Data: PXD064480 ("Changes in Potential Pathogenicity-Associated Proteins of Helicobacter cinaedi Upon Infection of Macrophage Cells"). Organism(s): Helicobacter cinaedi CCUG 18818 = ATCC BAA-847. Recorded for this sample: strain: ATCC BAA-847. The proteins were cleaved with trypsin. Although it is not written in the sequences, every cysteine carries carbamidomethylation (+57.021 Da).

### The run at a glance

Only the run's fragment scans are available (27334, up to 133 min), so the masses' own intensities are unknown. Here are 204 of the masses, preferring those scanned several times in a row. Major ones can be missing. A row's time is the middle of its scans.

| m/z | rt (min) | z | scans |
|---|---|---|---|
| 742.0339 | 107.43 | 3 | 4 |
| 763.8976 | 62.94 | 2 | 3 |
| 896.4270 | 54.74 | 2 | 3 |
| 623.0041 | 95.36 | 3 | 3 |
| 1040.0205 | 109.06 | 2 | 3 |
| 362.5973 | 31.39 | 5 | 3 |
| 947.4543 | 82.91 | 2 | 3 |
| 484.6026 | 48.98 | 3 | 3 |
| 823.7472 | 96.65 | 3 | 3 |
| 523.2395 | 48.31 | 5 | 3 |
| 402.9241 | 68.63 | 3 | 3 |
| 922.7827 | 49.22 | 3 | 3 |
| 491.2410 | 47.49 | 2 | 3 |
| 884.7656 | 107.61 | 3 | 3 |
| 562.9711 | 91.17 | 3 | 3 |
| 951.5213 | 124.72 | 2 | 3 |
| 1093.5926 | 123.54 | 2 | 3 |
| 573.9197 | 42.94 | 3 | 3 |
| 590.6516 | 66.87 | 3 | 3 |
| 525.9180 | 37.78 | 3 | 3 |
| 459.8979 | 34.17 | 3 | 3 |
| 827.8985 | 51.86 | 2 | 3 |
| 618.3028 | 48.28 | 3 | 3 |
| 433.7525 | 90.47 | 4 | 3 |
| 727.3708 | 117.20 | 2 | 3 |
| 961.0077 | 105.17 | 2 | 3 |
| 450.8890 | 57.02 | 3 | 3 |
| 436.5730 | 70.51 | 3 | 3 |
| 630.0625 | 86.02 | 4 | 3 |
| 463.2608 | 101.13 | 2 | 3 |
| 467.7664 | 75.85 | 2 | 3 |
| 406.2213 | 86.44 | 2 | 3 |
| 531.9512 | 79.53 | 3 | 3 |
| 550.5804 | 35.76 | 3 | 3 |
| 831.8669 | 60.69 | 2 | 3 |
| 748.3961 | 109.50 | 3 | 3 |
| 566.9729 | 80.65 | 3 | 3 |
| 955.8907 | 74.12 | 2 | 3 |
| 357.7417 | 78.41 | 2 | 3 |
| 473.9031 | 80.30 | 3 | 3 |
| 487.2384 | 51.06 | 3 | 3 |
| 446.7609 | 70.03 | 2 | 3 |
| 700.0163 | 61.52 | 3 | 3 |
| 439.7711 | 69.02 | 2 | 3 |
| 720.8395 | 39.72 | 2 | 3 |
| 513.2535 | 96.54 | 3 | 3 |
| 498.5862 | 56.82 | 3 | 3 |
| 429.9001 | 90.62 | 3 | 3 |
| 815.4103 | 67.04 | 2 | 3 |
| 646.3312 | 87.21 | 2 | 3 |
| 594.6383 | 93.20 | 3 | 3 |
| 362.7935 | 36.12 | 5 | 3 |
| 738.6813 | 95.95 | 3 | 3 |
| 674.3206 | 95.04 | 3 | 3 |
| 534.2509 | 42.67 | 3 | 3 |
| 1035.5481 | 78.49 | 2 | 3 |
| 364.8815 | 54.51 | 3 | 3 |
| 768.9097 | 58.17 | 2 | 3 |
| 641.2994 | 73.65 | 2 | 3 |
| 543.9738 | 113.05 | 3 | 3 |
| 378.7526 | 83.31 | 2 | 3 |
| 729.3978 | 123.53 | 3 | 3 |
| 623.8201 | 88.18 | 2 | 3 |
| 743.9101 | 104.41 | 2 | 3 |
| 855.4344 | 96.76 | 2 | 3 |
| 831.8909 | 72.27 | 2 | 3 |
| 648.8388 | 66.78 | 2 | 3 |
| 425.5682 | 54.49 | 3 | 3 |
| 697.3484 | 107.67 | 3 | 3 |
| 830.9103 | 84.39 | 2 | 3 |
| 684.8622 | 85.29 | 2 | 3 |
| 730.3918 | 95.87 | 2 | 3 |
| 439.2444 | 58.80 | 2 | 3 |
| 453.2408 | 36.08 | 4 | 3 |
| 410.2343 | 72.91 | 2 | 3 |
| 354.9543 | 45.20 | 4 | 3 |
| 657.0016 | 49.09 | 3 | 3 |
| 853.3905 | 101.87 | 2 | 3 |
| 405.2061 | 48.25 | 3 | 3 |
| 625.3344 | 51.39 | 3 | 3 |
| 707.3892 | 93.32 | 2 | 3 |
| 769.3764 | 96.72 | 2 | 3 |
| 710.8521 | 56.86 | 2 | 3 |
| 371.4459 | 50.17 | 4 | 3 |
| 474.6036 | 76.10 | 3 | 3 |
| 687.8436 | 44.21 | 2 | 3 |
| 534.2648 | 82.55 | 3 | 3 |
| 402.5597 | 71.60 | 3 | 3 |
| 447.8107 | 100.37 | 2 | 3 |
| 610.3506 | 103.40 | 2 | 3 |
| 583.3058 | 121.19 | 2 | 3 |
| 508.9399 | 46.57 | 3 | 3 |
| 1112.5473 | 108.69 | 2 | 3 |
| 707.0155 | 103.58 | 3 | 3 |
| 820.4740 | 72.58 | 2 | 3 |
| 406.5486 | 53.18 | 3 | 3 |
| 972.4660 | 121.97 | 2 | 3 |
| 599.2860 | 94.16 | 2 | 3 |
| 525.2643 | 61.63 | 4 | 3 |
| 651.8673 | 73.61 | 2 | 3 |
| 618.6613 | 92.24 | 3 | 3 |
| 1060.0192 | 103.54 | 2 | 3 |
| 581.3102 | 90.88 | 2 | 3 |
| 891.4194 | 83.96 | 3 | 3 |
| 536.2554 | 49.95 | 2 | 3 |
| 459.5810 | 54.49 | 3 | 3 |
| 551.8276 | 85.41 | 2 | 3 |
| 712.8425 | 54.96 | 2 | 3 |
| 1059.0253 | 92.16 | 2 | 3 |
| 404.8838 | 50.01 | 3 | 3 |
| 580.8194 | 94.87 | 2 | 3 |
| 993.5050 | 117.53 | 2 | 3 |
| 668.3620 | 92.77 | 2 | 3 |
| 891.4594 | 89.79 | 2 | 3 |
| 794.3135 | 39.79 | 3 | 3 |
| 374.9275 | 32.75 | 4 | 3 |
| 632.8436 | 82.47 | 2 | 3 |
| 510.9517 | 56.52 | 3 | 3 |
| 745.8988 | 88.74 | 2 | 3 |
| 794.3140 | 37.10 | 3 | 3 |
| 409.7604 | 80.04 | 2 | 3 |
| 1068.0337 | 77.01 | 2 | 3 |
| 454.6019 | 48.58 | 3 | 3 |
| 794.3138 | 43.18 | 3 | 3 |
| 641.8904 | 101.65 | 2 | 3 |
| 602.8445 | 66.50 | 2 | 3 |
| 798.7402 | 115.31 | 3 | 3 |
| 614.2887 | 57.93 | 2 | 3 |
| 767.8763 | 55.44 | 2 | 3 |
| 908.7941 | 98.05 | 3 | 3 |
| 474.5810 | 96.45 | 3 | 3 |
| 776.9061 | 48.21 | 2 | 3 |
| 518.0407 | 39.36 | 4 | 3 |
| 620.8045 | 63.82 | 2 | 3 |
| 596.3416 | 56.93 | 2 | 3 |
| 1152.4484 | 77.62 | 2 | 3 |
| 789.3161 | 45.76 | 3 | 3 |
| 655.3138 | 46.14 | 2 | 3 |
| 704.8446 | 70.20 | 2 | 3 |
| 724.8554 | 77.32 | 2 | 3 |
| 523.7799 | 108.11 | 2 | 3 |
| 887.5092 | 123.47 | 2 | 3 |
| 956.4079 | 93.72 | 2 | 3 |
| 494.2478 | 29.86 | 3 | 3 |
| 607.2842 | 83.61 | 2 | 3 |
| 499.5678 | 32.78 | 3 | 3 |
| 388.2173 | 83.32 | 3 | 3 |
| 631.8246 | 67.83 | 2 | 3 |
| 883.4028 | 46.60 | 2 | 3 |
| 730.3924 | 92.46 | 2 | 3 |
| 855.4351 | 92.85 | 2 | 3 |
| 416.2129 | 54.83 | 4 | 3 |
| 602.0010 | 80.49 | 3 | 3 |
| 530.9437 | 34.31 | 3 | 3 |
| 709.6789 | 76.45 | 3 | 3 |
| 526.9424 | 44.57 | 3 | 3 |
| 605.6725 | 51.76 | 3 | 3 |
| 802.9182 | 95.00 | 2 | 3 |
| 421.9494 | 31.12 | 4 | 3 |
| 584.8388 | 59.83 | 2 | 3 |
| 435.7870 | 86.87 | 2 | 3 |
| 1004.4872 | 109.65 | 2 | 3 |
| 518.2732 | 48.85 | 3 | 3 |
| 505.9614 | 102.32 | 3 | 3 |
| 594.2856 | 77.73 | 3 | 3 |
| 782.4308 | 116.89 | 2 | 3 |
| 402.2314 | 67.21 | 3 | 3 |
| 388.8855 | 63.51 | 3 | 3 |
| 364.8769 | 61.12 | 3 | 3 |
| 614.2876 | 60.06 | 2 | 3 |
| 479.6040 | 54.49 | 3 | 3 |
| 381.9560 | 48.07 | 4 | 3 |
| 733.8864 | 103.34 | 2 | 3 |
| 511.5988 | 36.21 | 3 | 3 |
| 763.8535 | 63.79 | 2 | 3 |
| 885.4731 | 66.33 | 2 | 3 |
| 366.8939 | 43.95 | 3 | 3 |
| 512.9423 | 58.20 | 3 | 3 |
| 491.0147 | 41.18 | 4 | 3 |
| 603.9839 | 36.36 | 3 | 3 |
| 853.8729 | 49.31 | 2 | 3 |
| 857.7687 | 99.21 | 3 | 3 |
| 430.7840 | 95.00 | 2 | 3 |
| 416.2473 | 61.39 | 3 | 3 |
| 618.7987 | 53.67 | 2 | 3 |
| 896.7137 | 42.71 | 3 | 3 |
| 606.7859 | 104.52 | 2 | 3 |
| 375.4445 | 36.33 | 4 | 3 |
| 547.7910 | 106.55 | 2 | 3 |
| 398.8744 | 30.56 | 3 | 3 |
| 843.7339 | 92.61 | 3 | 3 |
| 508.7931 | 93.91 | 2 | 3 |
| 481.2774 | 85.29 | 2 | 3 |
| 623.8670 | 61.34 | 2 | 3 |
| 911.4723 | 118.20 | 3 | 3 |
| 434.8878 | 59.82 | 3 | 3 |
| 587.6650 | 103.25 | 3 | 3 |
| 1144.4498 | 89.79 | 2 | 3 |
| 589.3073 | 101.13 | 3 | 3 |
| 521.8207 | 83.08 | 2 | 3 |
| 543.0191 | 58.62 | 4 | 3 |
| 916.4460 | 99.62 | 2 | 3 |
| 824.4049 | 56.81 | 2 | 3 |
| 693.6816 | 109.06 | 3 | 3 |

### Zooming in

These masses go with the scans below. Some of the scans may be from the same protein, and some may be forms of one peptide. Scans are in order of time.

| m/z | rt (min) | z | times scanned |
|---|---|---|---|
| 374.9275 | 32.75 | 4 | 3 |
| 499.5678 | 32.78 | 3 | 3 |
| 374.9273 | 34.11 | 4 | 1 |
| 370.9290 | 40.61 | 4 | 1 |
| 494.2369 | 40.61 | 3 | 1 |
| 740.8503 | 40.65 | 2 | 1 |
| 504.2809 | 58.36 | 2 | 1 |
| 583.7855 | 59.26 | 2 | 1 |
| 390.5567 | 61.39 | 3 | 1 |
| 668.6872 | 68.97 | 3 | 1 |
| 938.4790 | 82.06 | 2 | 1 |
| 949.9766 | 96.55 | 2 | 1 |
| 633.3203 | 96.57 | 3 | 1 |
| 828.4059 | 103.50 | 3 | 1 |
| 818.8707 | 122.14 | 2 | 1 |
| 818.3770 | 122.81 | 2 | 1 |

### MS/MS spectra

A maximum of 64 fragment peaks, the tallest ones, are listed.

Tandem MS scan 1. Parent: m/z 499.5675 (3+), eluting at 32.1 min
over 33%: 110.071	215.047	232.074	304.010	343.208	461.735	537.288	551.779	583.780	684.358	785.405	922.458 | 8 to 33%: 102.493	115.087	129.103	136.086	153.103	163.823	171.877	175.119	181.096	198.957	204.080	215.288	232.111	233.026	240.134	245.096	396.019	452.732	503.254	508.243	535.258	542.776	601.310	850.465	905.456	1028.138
Match: ACVPM[Oxidation]HTFGHPAR (confidence 99%)
Ion assignments: {"110.071": "immonium H", "175.119": "y1", "204.080": "a2", "232.074": "b2", "245.096": "int PM[Oxidation]", "343.208": "y3", "452.732": "y8-H2O++", "461.735": "y8++", "503.254": "y9-CH4SO++", "535.258": "y9++", "537.288": "y5", "551.779": "y10-CH4SO++", "583.780": "y10++", "684.358": "y6", "785.405": "y7", "922.458": "y8"}

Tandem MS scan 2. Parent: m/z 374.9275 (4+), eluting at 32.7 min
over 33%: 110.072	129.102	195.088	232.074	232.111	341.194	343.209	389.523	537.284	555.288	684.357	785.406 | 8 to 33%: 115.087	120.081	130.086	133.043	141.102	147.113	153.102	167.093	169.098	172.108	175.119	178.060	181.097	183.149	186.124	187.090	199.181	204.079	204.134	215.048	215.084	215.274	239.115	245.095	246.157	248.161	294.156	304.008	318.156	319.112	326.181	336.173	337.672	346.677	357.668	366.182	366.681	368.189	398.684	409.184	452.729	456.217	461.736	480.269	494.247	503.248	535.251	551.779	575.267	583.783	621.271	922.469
Same neutral mass as scan 1, in a different charge state. Recurring here: scan 1's y3, y5, y6, y7, y8, y8++, y9++ and y10++.
Match: ACVPM[Oxidation]HTFGHPAR (confidence 99%)
Ion assignments: {"110.072": "immonium H", "120.081": "immonium F", "133.043": "immonium C(cam)", "141.102": "int PA-CO", "167.093": "int GH-CO", "169.098": "int PA", "172.108": "y3++", "175.119": "y1", "195.088": "int GH", "204.079": "a2", "232.074": "b2", "239.115": "int HT", "245.095": "int PM[Oxidation]", "246.157": "y2", "326.181": "y3-NH3", "343.209": "y3", "389.523": "y10+++", "452.729": "y8-H2O++", "461.736": "y8++", "480.269": "y4", "535.251": "y9++", "537.284": "y5", "551.779": "y10-CH4SO++", "575.267": "y10-NH3++", "583.783": "y10++", "684.357": "y6", "785.406": "y7", "922.469": "y8"}

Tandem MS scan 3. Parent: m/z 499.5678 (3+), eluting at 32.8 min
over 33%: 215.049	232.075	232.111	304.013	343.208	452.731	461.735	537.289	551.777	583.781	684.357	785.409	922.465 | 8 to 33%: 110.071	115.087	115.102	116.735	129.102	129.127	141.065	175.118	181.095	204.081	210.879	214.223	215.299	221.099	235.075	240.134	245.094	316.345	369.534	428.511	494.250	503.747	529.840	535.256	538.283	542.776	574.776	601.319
Same neutral mass as scan 2, in a different charge state and at about the same time. Recurring here: that scan's y3, y5, y6, y7, y8, y8++, y9++ and y10++.
Match: ACVPM[Oxidation]HTFGHPAR (confidence 99%)
Ion assignments: {"110.071": "immonium H", "175.118": "y1", "204.081": "a2", "232.075": "b2", "245.094": "int PM[Oxidation]", "343.208": "y3", "452.731": "y8-H2O++", "461.735": "y8++", "535.256": "y9++", "537.289": "y5", "551.777": "y10-CH4SO++", "574.776": "y10-H2O++", "583.781": "y10++", "684.357": "y6", "785.409": "y7", "922.465": "y8"}

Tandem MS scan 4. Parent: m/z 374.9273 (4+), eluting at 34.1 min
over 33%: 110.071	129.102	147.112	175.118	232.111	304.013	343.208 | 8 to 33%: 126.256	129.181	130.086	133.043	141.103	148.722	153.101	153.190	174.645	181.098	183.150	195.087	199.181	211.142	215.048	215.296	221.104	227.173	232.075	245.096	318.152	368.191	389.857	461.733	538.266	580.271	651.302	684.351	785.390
The same neutral mass as scan 1, in a different charge state, but 2 min later. Shared peaks include scan 1's b2, y1, y3, y6, y7 and y8++.
Match: ACVPM[Oxidation]HTFGHPAR (confidence 99%)
Ion assignments: {"110.071": "immonium H", "133.043": "immonium C(cam)", "175.118": "y1", "232.075": "b2", "343.208": "y3", "461.733": "y8++", "684.351": "y6", "785.390": "y7"}

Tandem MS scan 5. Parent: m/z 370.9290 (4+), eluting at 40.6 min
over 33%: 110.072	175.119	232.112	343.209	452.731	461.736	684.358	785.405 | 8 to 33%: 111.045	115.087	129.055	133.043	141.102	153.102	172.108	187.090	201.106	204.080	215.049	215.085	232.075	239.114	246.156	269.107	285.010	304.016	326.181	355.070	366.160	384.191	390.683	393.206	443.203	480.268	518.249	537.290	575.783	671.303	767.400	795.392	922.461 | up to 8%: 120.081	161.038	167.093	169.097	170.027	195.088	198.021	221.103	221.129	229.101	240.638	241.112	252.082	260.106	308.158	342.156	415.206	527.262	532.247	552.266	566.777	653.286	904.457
Compared with scan 4, this peptide measures about 15.99 Da lighter. Recurring here: that scan's b2, y1, y3, y6, y7 and y8++.
Match: ACVPMHTFGHPAR (confidence 99%)
Ion assignments: {"110.072": "immonium H", "120.081": "immonium F", "133.043": "immonium C(cam)", "141.102": "int PA-CO", "167.093": "int GH-CO", "169.097": "int PA", "172.108": "y3++", "175.119": "y1", "195.088": "int GH", "201.106": "int PM-CO", "204.080": "a2", "221.103": "int HT-H2O", "229.101": "int PM", "232.075": "b2", "232.112": "int CV-CO", "239.114": "int HT", "240.638": "y4++", "241.112": "int MH-CO", "246.156": "y2", "260.106": "int CV", "269.107": "int MH", "308.158": "y8+++", "326.181": "y3-NH3", "342.156": "int FGH", "343.209": "y3", "366.160": "int PMH", "384.191": "y10+++", "393.206": "y7++", "443.203": "int HTFG", "452.731": "y8-H2O++", "461.736": "y8++", "480.268": "y4", "518.249": "y9-H2O++", "537.290": "y5", "566.777": "y10-H2O++", "575.783": "y10++", "684.358": "y6", "767.400": "y7-H2O", "785.405": "y7", "904.457": "y8-H2O", "922.461": "y8"}

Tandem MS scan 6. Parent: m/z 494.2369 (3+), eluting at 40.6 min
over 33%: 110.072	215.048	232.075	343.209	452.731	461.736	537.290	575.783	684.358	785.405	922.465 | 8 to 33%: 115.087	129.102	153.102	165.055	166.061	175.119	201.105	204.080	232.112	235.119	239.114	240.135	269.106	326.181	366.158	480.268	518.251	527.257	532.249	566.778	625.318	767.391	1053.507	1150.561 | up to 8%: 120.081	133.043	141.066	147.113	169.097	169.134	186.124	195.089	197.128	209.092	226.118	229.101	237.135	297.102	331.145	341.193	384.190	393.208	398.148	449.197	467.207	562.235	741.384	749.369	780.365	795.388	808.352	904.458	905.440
Same neutral mass as scan 5, in a different charge state and at about the same time. The peaks in common include scan 5's y5, y6, y7, y7++, y8, y8++, y10++ and y10+++.
Match: ACVPMHTFGHPAR (confidence 99%)
Ion assignments: {"110.072": "immonium H", "120.081": "immonium F", "133.043": "immonium C(cam)", "169.097": "int PA", "169.134": "int VP-CO", "175.119": "y1", "195.089": "int GH", "197.128": "int VP", "201.105": "int PM-CO", "204.080": "a2", "229.101": "int PM", "232.075": "b2", "235.119": "int HP", "239.114": "int HT", "269.106": "int MH", "326.181": "y3-NH3", "331.145": "b3", "343.209": "y3", "366.158": "int PMH", "384.190": "y10+++", "393.208": "y7++", "452.731": "y8-H2O++", "461.736": "y8++", "467.207": "int PMHT", "480.268": "y4", "518.251": "y9-H2O++", "527.257": "y9++", "537.290": "y5", "566.778": "y10-H2O++", "575.783": "y10++", "625.318": "y11++", "684.358": "y6", "767.391": "y7-H2O", "785.405": "y7", "904.458": "y8-H2O", "905.440": "y8-NH3", "922.465": "y8", "1053.507": "y9", "1150.561": "y10"}

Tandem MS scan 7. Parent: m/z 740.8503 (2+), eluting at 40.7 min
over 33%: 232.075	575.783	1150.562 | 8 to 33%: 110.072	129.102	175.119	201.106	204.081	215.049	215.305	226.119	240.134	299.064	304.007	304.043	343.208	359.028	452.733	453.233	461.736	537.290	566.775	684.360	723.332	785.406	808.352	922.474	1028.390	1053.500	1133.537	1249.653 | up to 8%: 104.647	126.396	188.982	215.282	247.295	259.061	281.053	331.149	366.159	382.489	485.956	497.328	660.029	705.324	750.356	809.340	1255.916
The same neutral mass as scan 5, at another charge and at about the same time. Shared peaks include that scan's y1, y3, y5, y6, y7, y8, y8++ and y10++.
Match: ACVPMHTFGHPAR (confidence 99%)
Ion assignments: {"110.072": "immonium H", "175.119": "y1", "204.081": "a2", "232.075": "b2", "331.149": "b3", "343.208": "y3", "366.159": "int PMH", "452.733": "y8-H2O++", "453.233": "y8-H2O++ 13C", "461.736": "y8++", "537.290": "y5", "566.775": "y10-H2O++", "575.783": "y10++", "684.360": "y6", "705.324": "y12++", "785.406": "y7", "922.474": "y8", "1053.500": "y9", "1133.537": "y10-NH3", "1150.562": "y10"}

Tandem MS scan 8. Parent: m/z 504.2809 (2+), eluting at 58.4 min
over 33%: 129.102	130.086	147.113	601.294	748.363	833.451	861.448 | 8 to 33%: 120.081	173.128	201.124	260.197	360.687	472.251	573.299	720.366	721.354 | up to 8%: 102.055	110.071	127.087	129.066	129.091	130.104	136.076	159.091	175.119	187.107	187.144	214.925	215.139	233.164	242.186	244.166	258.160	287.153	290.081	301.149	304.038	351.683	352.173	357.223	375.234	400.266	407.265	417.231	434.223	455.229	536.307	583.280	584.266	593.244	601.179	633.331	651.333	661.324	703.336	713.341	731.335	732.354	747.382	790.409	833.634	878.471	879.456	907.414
Match: SLRDEFLK (confidence 99%)
Ion assignments: {"102.055": "immonium E", "120.081": "immonium F", "129.102": "y1-H2O", "130.086": "y1-NH3", "130.104": "y1-H2O 13C", "147.113": "y1", "173.128": "a2", "201.124": "b2", "242.186": "y2-H2O", "260.197": "y2", "301.149": "b5++", "357.223": "b3", "407.265": "y3", "455.229": "b4-NH3", "472.251": "b4", "536.307": "y4", "573.299": "a5", "583.280": "b5-H2O", "584.266": "b5-NH3", "601.294": "b5", "651.333": "y5", "720.366": "a6", "731.335": "b6-NH3", "748.363": "b6", "790.409": "y6-NH3", "833.451": "a7", "861.448": "b7"}

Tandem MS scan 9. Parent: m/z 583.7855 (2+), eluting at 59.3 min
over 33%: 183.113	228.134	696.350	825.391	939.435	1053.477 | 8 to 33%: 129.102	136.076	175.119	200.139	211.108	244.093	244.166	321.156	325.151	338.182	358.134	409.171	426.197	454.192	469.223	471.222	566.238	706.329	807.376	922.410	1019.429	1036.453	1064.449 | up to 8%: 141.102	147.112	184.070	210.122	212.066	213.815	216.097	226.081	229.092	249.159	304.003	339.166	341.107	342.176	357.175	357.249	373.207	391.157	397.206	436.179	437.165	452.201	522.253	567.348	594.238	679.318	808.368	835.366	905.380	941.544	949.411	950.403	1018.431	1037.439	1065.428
Match: LNNELNMYR (confidence 99%)
Ion assignments: {"136.076": "immonium Y", "175.119": "y1", "200.139": "a2", "210.122": "b2-H2O", "211.108": "b2-NH3", "216.097": "int NE-CO", "226.081": "int NE-H2O", "228.134": "b2", "229.092": "int NN", "244.093": "int NE", "321.156": "y2-NH3", "325.151": "b3-NH3", "338.182": "y2", "339.166": "int NEL-H2O", "342.176": "b3", "357.175": "int NEL", "358.134": "int NNE", "452.201": "y3-NH3", "454.192": "b4-NH3", "469.223": "y3", "471.222": "b4", "566.238": "y4-NH3", "679.318": "y5-NH3", "696.350": "y5", "807.376": "y6-H2O", "808.368": "y6-NH3", "825.391": "y6", "922.410": "y7-NH3", "939.435": "y7", "1036.453": "y8-NH3", "1053.477": "y8"}

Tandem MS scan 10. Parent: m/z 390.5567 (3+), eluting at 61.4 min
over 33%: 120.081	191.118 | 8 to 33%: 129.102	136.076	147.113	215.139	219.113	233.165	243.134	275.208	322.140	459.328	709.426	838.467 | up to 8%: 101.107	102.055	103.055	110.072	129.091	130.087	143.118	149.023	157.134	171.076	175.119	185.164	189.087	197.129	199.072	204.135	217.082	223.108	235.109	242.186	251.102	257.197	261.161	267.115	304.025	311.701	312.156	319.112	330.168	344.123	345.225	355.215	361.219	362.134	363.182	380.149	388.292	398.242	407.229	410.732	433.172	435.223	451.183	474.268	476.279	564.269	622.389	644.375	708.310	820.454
Match: AFLESYAIKK (confidence 99%)
Ion assignments: {"101.107": "immonium K", "102.055": "immonium E", "120.081": "immonium F", "129.102": "y1-H2O", "130.087": "y1-NH3", "136.076": "immonium Y", "147.113": "y1", "189.087": "int ES-CO", "191.118": "a2", "199.072": "int ES-H2O", "215.139": "int LE-CO", "217.082": "int ES", "219.113": "b2", "223.108": "int SY-CO", "233.165": "int FL-CO", "235.109": "int YA", "242.186": "int IK", "243.134": "int LE", "251.102": "int SY", "257.197": "y2-H2O", "261.161": "int FL", "275.208": "y2", "311.701": "y5++", "312.156": "int LES-H2O", "322.140": "int SYA", "330.168": "int LES", "355.215": "y6++", "388.292": "y3", "410.732": "y7-H2O++", "435.223": "int SYAI", "451.183": "int ESYA", "459.328": "y4", "476.279": "y8++", "622.389": "y5", "709.426": "y6", "820.454": "y7-H2O", "838.467": "y7"}

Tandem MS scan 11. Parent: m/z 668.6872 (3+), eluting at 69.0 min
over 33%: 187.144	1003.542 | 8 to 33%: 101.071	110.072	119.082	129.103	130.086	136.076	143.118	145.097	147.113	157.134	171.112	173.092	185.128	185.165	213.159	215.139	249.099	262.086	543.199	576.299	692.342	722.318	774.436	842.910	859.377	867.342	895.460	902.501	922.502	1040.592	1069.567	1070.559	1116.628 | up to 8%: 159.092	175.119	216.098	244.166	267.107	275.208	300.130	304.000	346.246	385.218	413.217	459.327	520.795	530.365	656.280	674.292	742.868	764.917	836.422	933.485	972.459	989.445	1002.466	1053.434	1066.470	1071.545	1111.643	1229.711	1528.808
Match: TITCGGGGAILTQDEALAKK (confidence 99%)
Ion assignments: {"101.071": "immonium Q", "129.103": "y1-H2O", "130.086": "y1-NH3", "147.113": "y1", "187.144": "a2", "215.139": "b2", "275.208": "y2", "346.246": "y3", "459.327": "y4", "530.365": "y5", "764.917": "y16++", "774.436": "y7", "836.422": "y17-NH3++", "895.460": "y18++", "902.501": "y8", "1003.542": "y9", "1116.628": "y10", "1229.711": "y11"}

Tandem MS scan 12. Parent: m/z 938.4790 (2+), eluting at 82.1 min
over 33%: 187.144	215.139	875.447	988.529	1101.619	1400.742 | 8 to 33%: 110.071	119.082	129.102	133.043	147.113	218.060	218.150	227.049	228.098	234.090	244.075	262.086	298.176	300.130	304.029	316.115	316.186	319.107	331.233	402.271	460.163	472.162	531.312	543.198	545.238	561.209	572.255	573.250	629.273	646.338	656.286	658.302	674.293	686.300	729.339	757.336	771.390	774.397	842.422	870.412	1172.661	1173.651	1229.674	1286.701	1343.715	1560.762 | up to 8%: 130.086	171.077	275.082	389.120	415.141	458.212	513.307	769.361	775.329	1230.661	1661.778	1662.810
Relative to scan 11, this peptide measures about 128.10 Da lighter. Recurring here: that scan's b2 and y1. Moved by the same mass: scan 11's y3 to 218.150 (y2 here), y4 to 331.233 (y3 here), y5 to 402.271 (y4 here), y7 to 646.338 (y6 here), y8 to 774.397 (y7 here).
Match: TITCGGGGAILTQDEALAK (confidence 99%)
Ion assignments: {"129.102": "y1-H2O", "130.086": "y1-NH3", "133.043": "immonium C(cam)", "147.113": "y1", "187.144": "a2", "215.139": "b2", "218.060": "int CG", "218.150": "y2", "234.090": "int TC-CO", "244.075": "int TC-H2O", "262.086": "int TC", "275.082": "int CGG", "298.176": "b3-H2O", "316.115": "int DEA", "316.186": "b3", "319.107": "int TCG", "331.233": "y3", "402.271": "y4", "458.212": "b4-H2O", "513.307": "y5-H2O", "531.312": "y5", "572.255": "b6-H2O", "629.273": "b7-H2O", "646.338": "y6", "757.336": "b9-H2O", "774.397": "y7", "870.412": "b10-H2O", "875.447": "y8", "988.529": "y9", "1101.619": "y10", "1172.661": "y11", "1229.674": "y12", "1286.701": "y13", "1343.715": "y14", "1400.742": "y15", "1560.762": "y16"}

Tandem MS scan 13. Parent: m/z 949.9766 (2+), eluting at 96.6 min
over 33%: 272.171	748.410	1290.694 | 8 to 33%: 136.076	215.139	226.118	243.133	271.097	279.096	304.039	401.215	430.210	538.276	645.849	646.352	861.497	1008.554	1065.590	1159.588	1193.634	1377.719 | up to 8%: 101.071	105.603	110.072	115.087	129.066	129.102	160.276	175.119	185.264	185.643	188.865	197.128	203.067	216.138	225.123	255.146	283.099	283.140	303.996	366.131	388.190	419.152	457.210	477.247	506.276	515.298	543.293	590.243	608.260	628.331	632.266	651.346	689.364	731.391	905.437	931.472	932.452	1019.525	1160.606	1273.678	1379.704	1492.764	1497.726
Match: ELYDSPQGFIPLHEPR isolated at M+1 (confidence 99%)
Ion assignments: {"101.071": "immonium Q", "110.072": "immonium H", "136.076": "immonium Y", "175.119": "y1", "203.067": "int DS", "215.139": "a2", "225.123": "b2-H2O", "226.118": "int PQ", "243.133": "b2", "255.146": "y2-NH3", "272.171": "y2", "279.096": "int YD", "283.140": "int PQG", "366.131": "int YDS", "388.190": "b3-H2O", "401.215": "y3", "430.210": "int PQGF", "477.247": "int PLHE", "538.276": "y4", "543.293": "int PQGFI", "590.243": "b5-H2O", "608.260": "b5", "645.849": "y11++", "646.352": "y11++ 13C", "651.346": "y5", "689.364": "y12++", "731.391": "y6-NH3", "748.410": "y6", "861.497": "y7", "1008.554": "y8", "1065.590": "y9", "1193.634": "y10", "1273.678": "y11-NH3", "1290.694": "y11", "1377.719": "y12", "1492.764": "y13", "1497.726": "b13"}

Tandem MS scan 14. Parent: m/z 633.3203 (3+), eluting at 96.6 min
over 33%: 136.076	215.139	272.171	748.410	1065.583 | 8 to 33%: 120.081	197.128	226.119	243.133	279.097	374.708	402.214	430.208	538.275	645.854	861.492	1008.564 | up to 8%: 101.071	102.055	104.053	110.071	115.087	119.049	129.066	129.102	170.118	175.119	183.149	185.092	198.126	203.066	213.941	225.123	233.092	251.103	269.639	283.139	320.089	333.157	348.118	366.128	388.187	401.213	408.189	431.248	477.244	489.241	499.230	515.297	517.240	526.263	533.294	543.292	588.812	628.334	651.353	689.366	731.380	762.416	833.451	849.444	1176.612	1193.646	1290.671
Match: ELYDSPQGFIPLHEPR (confidence 99%)
Ion assignments: {"101.071": "immonium Q", "102.055": "a1", "110.071": "immonium H", "120.081": "immonium F", "136.076": "immonium Y", "175.119": "y1", "185.092": "int SP", "198.126": "int PQ-CO", "203.066": "int DS", "215.139": "a2", "225.123": "b2-H2O", "226.119": "int PQ", "243.133": "b2", "251.103": "int YD-CO", "269.639": "y4++", "272.171": "y2", "279.097": "int YD", "283.139": "int PQG", "333.157": "int QGF", "348.118": "int YDS-H2O", "366.128": "int YDS", "374.708": "y6++", "388.187": "b3-H2O", "401.213": "y3", "430.208": "int PQGF", "431.248": "y7++", "477.244": "int PLHE", "533.294": "y9++", "538.275": "y4", "543.292": "int PQGFI", "588.812": "y10-NH3++", "645.854": "y11++", "651.353": "y5", "689.366": "y12++", "731.380": "y6-NH3", "748.410": "y6", "861.492": "y7", "1008.564": "y8", "1065.583": "y9", "1176.612": "y10-NH3", "1193.646": "y10"}

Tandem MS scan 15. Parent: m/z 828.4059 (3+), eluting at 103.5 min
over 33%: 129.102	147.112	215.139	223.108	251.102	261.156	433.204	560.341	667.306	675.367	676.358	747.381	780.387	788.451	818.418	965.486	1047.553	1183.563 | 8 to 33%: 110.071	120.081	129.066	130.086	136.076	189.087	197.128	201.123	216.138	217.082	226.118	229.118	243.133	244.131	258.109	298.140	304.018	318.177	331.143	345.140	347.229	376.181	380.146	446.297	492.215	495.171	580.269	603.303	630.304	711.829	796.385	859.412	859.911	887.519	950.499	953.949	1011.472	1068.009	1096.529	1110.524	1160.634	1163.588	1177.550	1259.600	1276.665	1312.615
Match: SKDSQIHTGTFGICGILSFN[Deamidated]GNK isolated at M+1 (confidence 80%); or something else (confidence 20%)
Ion assignments: {"110.071": "immonium H", "120.081": "immonium F", "129.102": "y1-H2O", "130.086": "y1-NH3", "147.112": "y1", "244.131": "y2-NH3", "261.156": "y2", "318.177": "y3", "331.143": "int GIC", "433.204": "y4", "580.269": "y5", "603.303": "y11-H2O++", "630.304": "b12++", "667.306": "y6", "780.387": "y7", "950.499": "y9", "1068.009": "y20-NH3++", "1110.524": "y10", "1259.600": "b12"}

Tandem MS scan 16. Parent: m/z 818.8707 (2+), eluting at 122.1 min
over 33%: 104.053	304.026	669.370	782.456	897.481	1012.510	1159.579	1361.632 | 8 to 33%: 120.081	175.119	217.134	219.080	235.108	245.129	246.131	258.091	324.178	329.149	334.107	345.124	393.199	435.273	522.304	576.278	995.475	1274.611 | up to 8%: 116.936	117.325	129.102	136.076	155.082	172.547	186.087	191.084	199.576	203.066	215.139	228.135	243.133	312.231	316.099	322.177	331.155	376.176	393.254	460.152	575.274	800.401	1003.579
Match: GSMSDFN[Deamidated]DIFSFIR (confidence 99%)
Ion assignments: {"104.053": "immonium M", "120.081": "immonium F", "175.119": "y1", "191.084": "int SM-CO", "203.066": "int SD", "219.080": "int SM", "235.108": "int FS", "258.091": "b3-H2O", "334.107": "int MSD", "345.124": "b4-H2O", "435.273": "y3", "460.152": "b5-H2O", "522.304": "y4", "669.370": "y5", "782.456": "y6", "897.481": "y7", "995.475": "y8-NH3", "1012.510": "y8", "1159.579": "y9", "1274.611": "y10", "1361.632": "y11"}

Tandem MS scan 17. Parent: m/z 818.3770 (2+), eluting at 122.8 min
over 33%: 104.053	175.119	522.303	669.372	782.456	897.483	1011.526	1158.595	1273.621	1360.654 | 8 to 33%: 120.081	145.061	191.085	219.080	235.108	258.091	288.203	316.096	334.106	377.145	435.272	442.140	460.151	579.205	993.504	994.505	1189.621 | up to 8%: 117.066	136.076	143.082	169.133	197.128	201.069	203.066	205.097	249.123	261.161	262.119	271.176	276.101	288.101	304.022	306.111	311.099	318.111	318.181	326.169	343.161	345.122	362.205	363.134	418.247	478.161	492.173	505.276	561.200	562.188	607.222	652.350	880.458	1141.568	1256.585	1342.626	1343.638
Compared with scan 16, this peptide measures about 0.99 Da lighter. The peaks in common include scan 16's y1, y3, y4, y5, y6 and y7. Shifted by that mass: scan 16's y8 to 1011.526, y9 to 1158.595, y10 to 1273.621, y11 to 1360.654.
Match: GSMSDFNDIFSFIR (confidence 99%)
Ion assignments: {"104.053": "immonium M", "117.066": "a2", "120.081": "immonium F", "145.061": "b2", "175.119": "y1", "191.085": "int SM-CO", "201.069": "int SM-H2O", "203.066": "int SD", "219.080": "int SM", "235.108": "int FS", "258.091": "b3-H2O", "261.161": "int IF", "262.119": "int FN", "271.176": "y2-NH3", "276.101": "b3", "288.101": "int SMS-H2O", "288.203": "y2", "306.111": "int SMS", "316.096": "int MSD-H2O", "334.106": "int MSD", "343.161": "int NDI", "345.122": "b4-H2O", "363.134": "b4", "377.145": "int DFN", "418.247": "y3-NH3", "435.272": "y3", "460.151": "b5-H2O", "478.161": "b5", "492.173": "int DFND", "505.276": "y4-NH3", "522.303": "y4", "607.222": "b6-H2O", "652.350": "y5-NH3", "669.372": "y5", "782.456": "y6", "880.458": "y7-NH3", "897.483": "y7", "994.505": "y8-NH3", "1011.526": "y8", "1141.568": "y9-NH3", "1158.595": "y9", "1256.585": "y10-NH3", "1273.621": "y10", "1343.638": "y11-NH3", "1360.654": "y11"}

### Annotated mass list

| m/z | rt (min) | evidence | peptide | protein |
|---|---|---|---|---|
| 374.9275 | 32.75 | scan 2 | ACVPM[Oxidation]HTFGHPAR | DegT/DnrJ/EryC1/StrS family aminotransferase (A0AAI8MM01) |
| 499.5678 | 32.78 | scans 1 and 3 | ACVPM[Oxidation]HTFGHPAR | DegT/DnrJ/EryC1/StrS family aminotransferase (A0AAI8MM01) |
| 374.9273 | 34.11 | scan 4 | ACVPM[Oxidation]HTFGHPAR | DegT/DnrJ/EryC1/StrS family aminotransferase (A0AAI8MM01) |
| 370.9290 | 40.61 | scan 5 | ACVPMHTFGHPAR | DegT/DnrJ/EryC1/StrS family aminotransferase (A0AAI8MM01) |
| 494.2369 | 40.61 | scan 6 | ACVPMHTFGHPAR | DegT/DnrJ/EryC1/StrS family aminotransferase (A0AAI8MM01) |
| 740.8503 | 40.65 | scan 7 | ACVPMHTFGHPAR | DegT/DnrJ/EryC1/StrS family aminotransferase (A0AAI8MM01) |
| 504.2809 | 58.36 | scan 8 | SLRDEFLK | DegT/DnrJ/EryC1/StrS family aminotransferase (A0AAI8MM01) |
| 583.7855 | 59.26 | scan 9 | LNNELNMYR | DegT/DnrJ/EryC1/StrS family aminotransferase (A0AAI8MM01) |
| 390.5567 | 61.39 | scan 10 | AFLESYAIKK | DegT/DnrJ/EryC1/StrS family aminotransferase (A0AAI8MM01) |
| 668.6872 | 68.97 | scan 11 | TITCGGGGAILTQDEALAKK | DegT/DnrJ/EryC1/StrS family aminotransferase (A0AAI8MM01) |
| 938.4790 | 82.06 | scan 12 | TITCGGGGAILTQDEALAK | DegT/DnrJ/EryC1/StrS family aminotransferase (A0AAI8MM01) |
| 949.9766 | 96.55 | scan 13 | ELYDSPQGFIPLHEPR isolated at M+1 | DegT/DnrJ/EryC1/StrS family aminotransferase (A0AAI8MM01) |
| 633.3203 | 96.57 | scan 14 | ELYDSPQGFIPLHEPR | DegT/DnrJ/EryC1/StrS family aminotransferase (A0AAI8MM01) |
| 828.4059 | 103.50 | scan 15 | SKDSQIHTGTFGICGILSFN[Deamidated]GNK isolated at M+1 (uncertain) | DegT/DnrJ/EryC1/StrS family aminotransferase (A0AAI8MM01), if the peptide is right |
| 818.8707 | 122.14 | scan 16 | GSMSDFN[Deamidated]DIFSFIR | DegT/DnrJ/EryC1/StrS family aminotransferase (A0AAI8MM01) |
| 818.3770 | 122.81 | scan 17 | GSMSDFNDIFSFIR | DegT/DnrJ/EryC1/StrS family aminotransferase (A0AAI8MM01) |

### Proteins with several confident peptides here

- Scans 1, 2, 3, 4, 5, 6, 7, 8, 9, 10, 11, 12, 13, 14, 16 and 17: 8 peptides of DegT/DnrJ/EryC1/StrS family aminotransferase (HCBAA847_0841, A0AAI8MM01). These scans cover residues 2-31, 137-146, 161-173, 231-250, 340-347 and 362-370 of its 403 residues. Scan 15 may belong here too.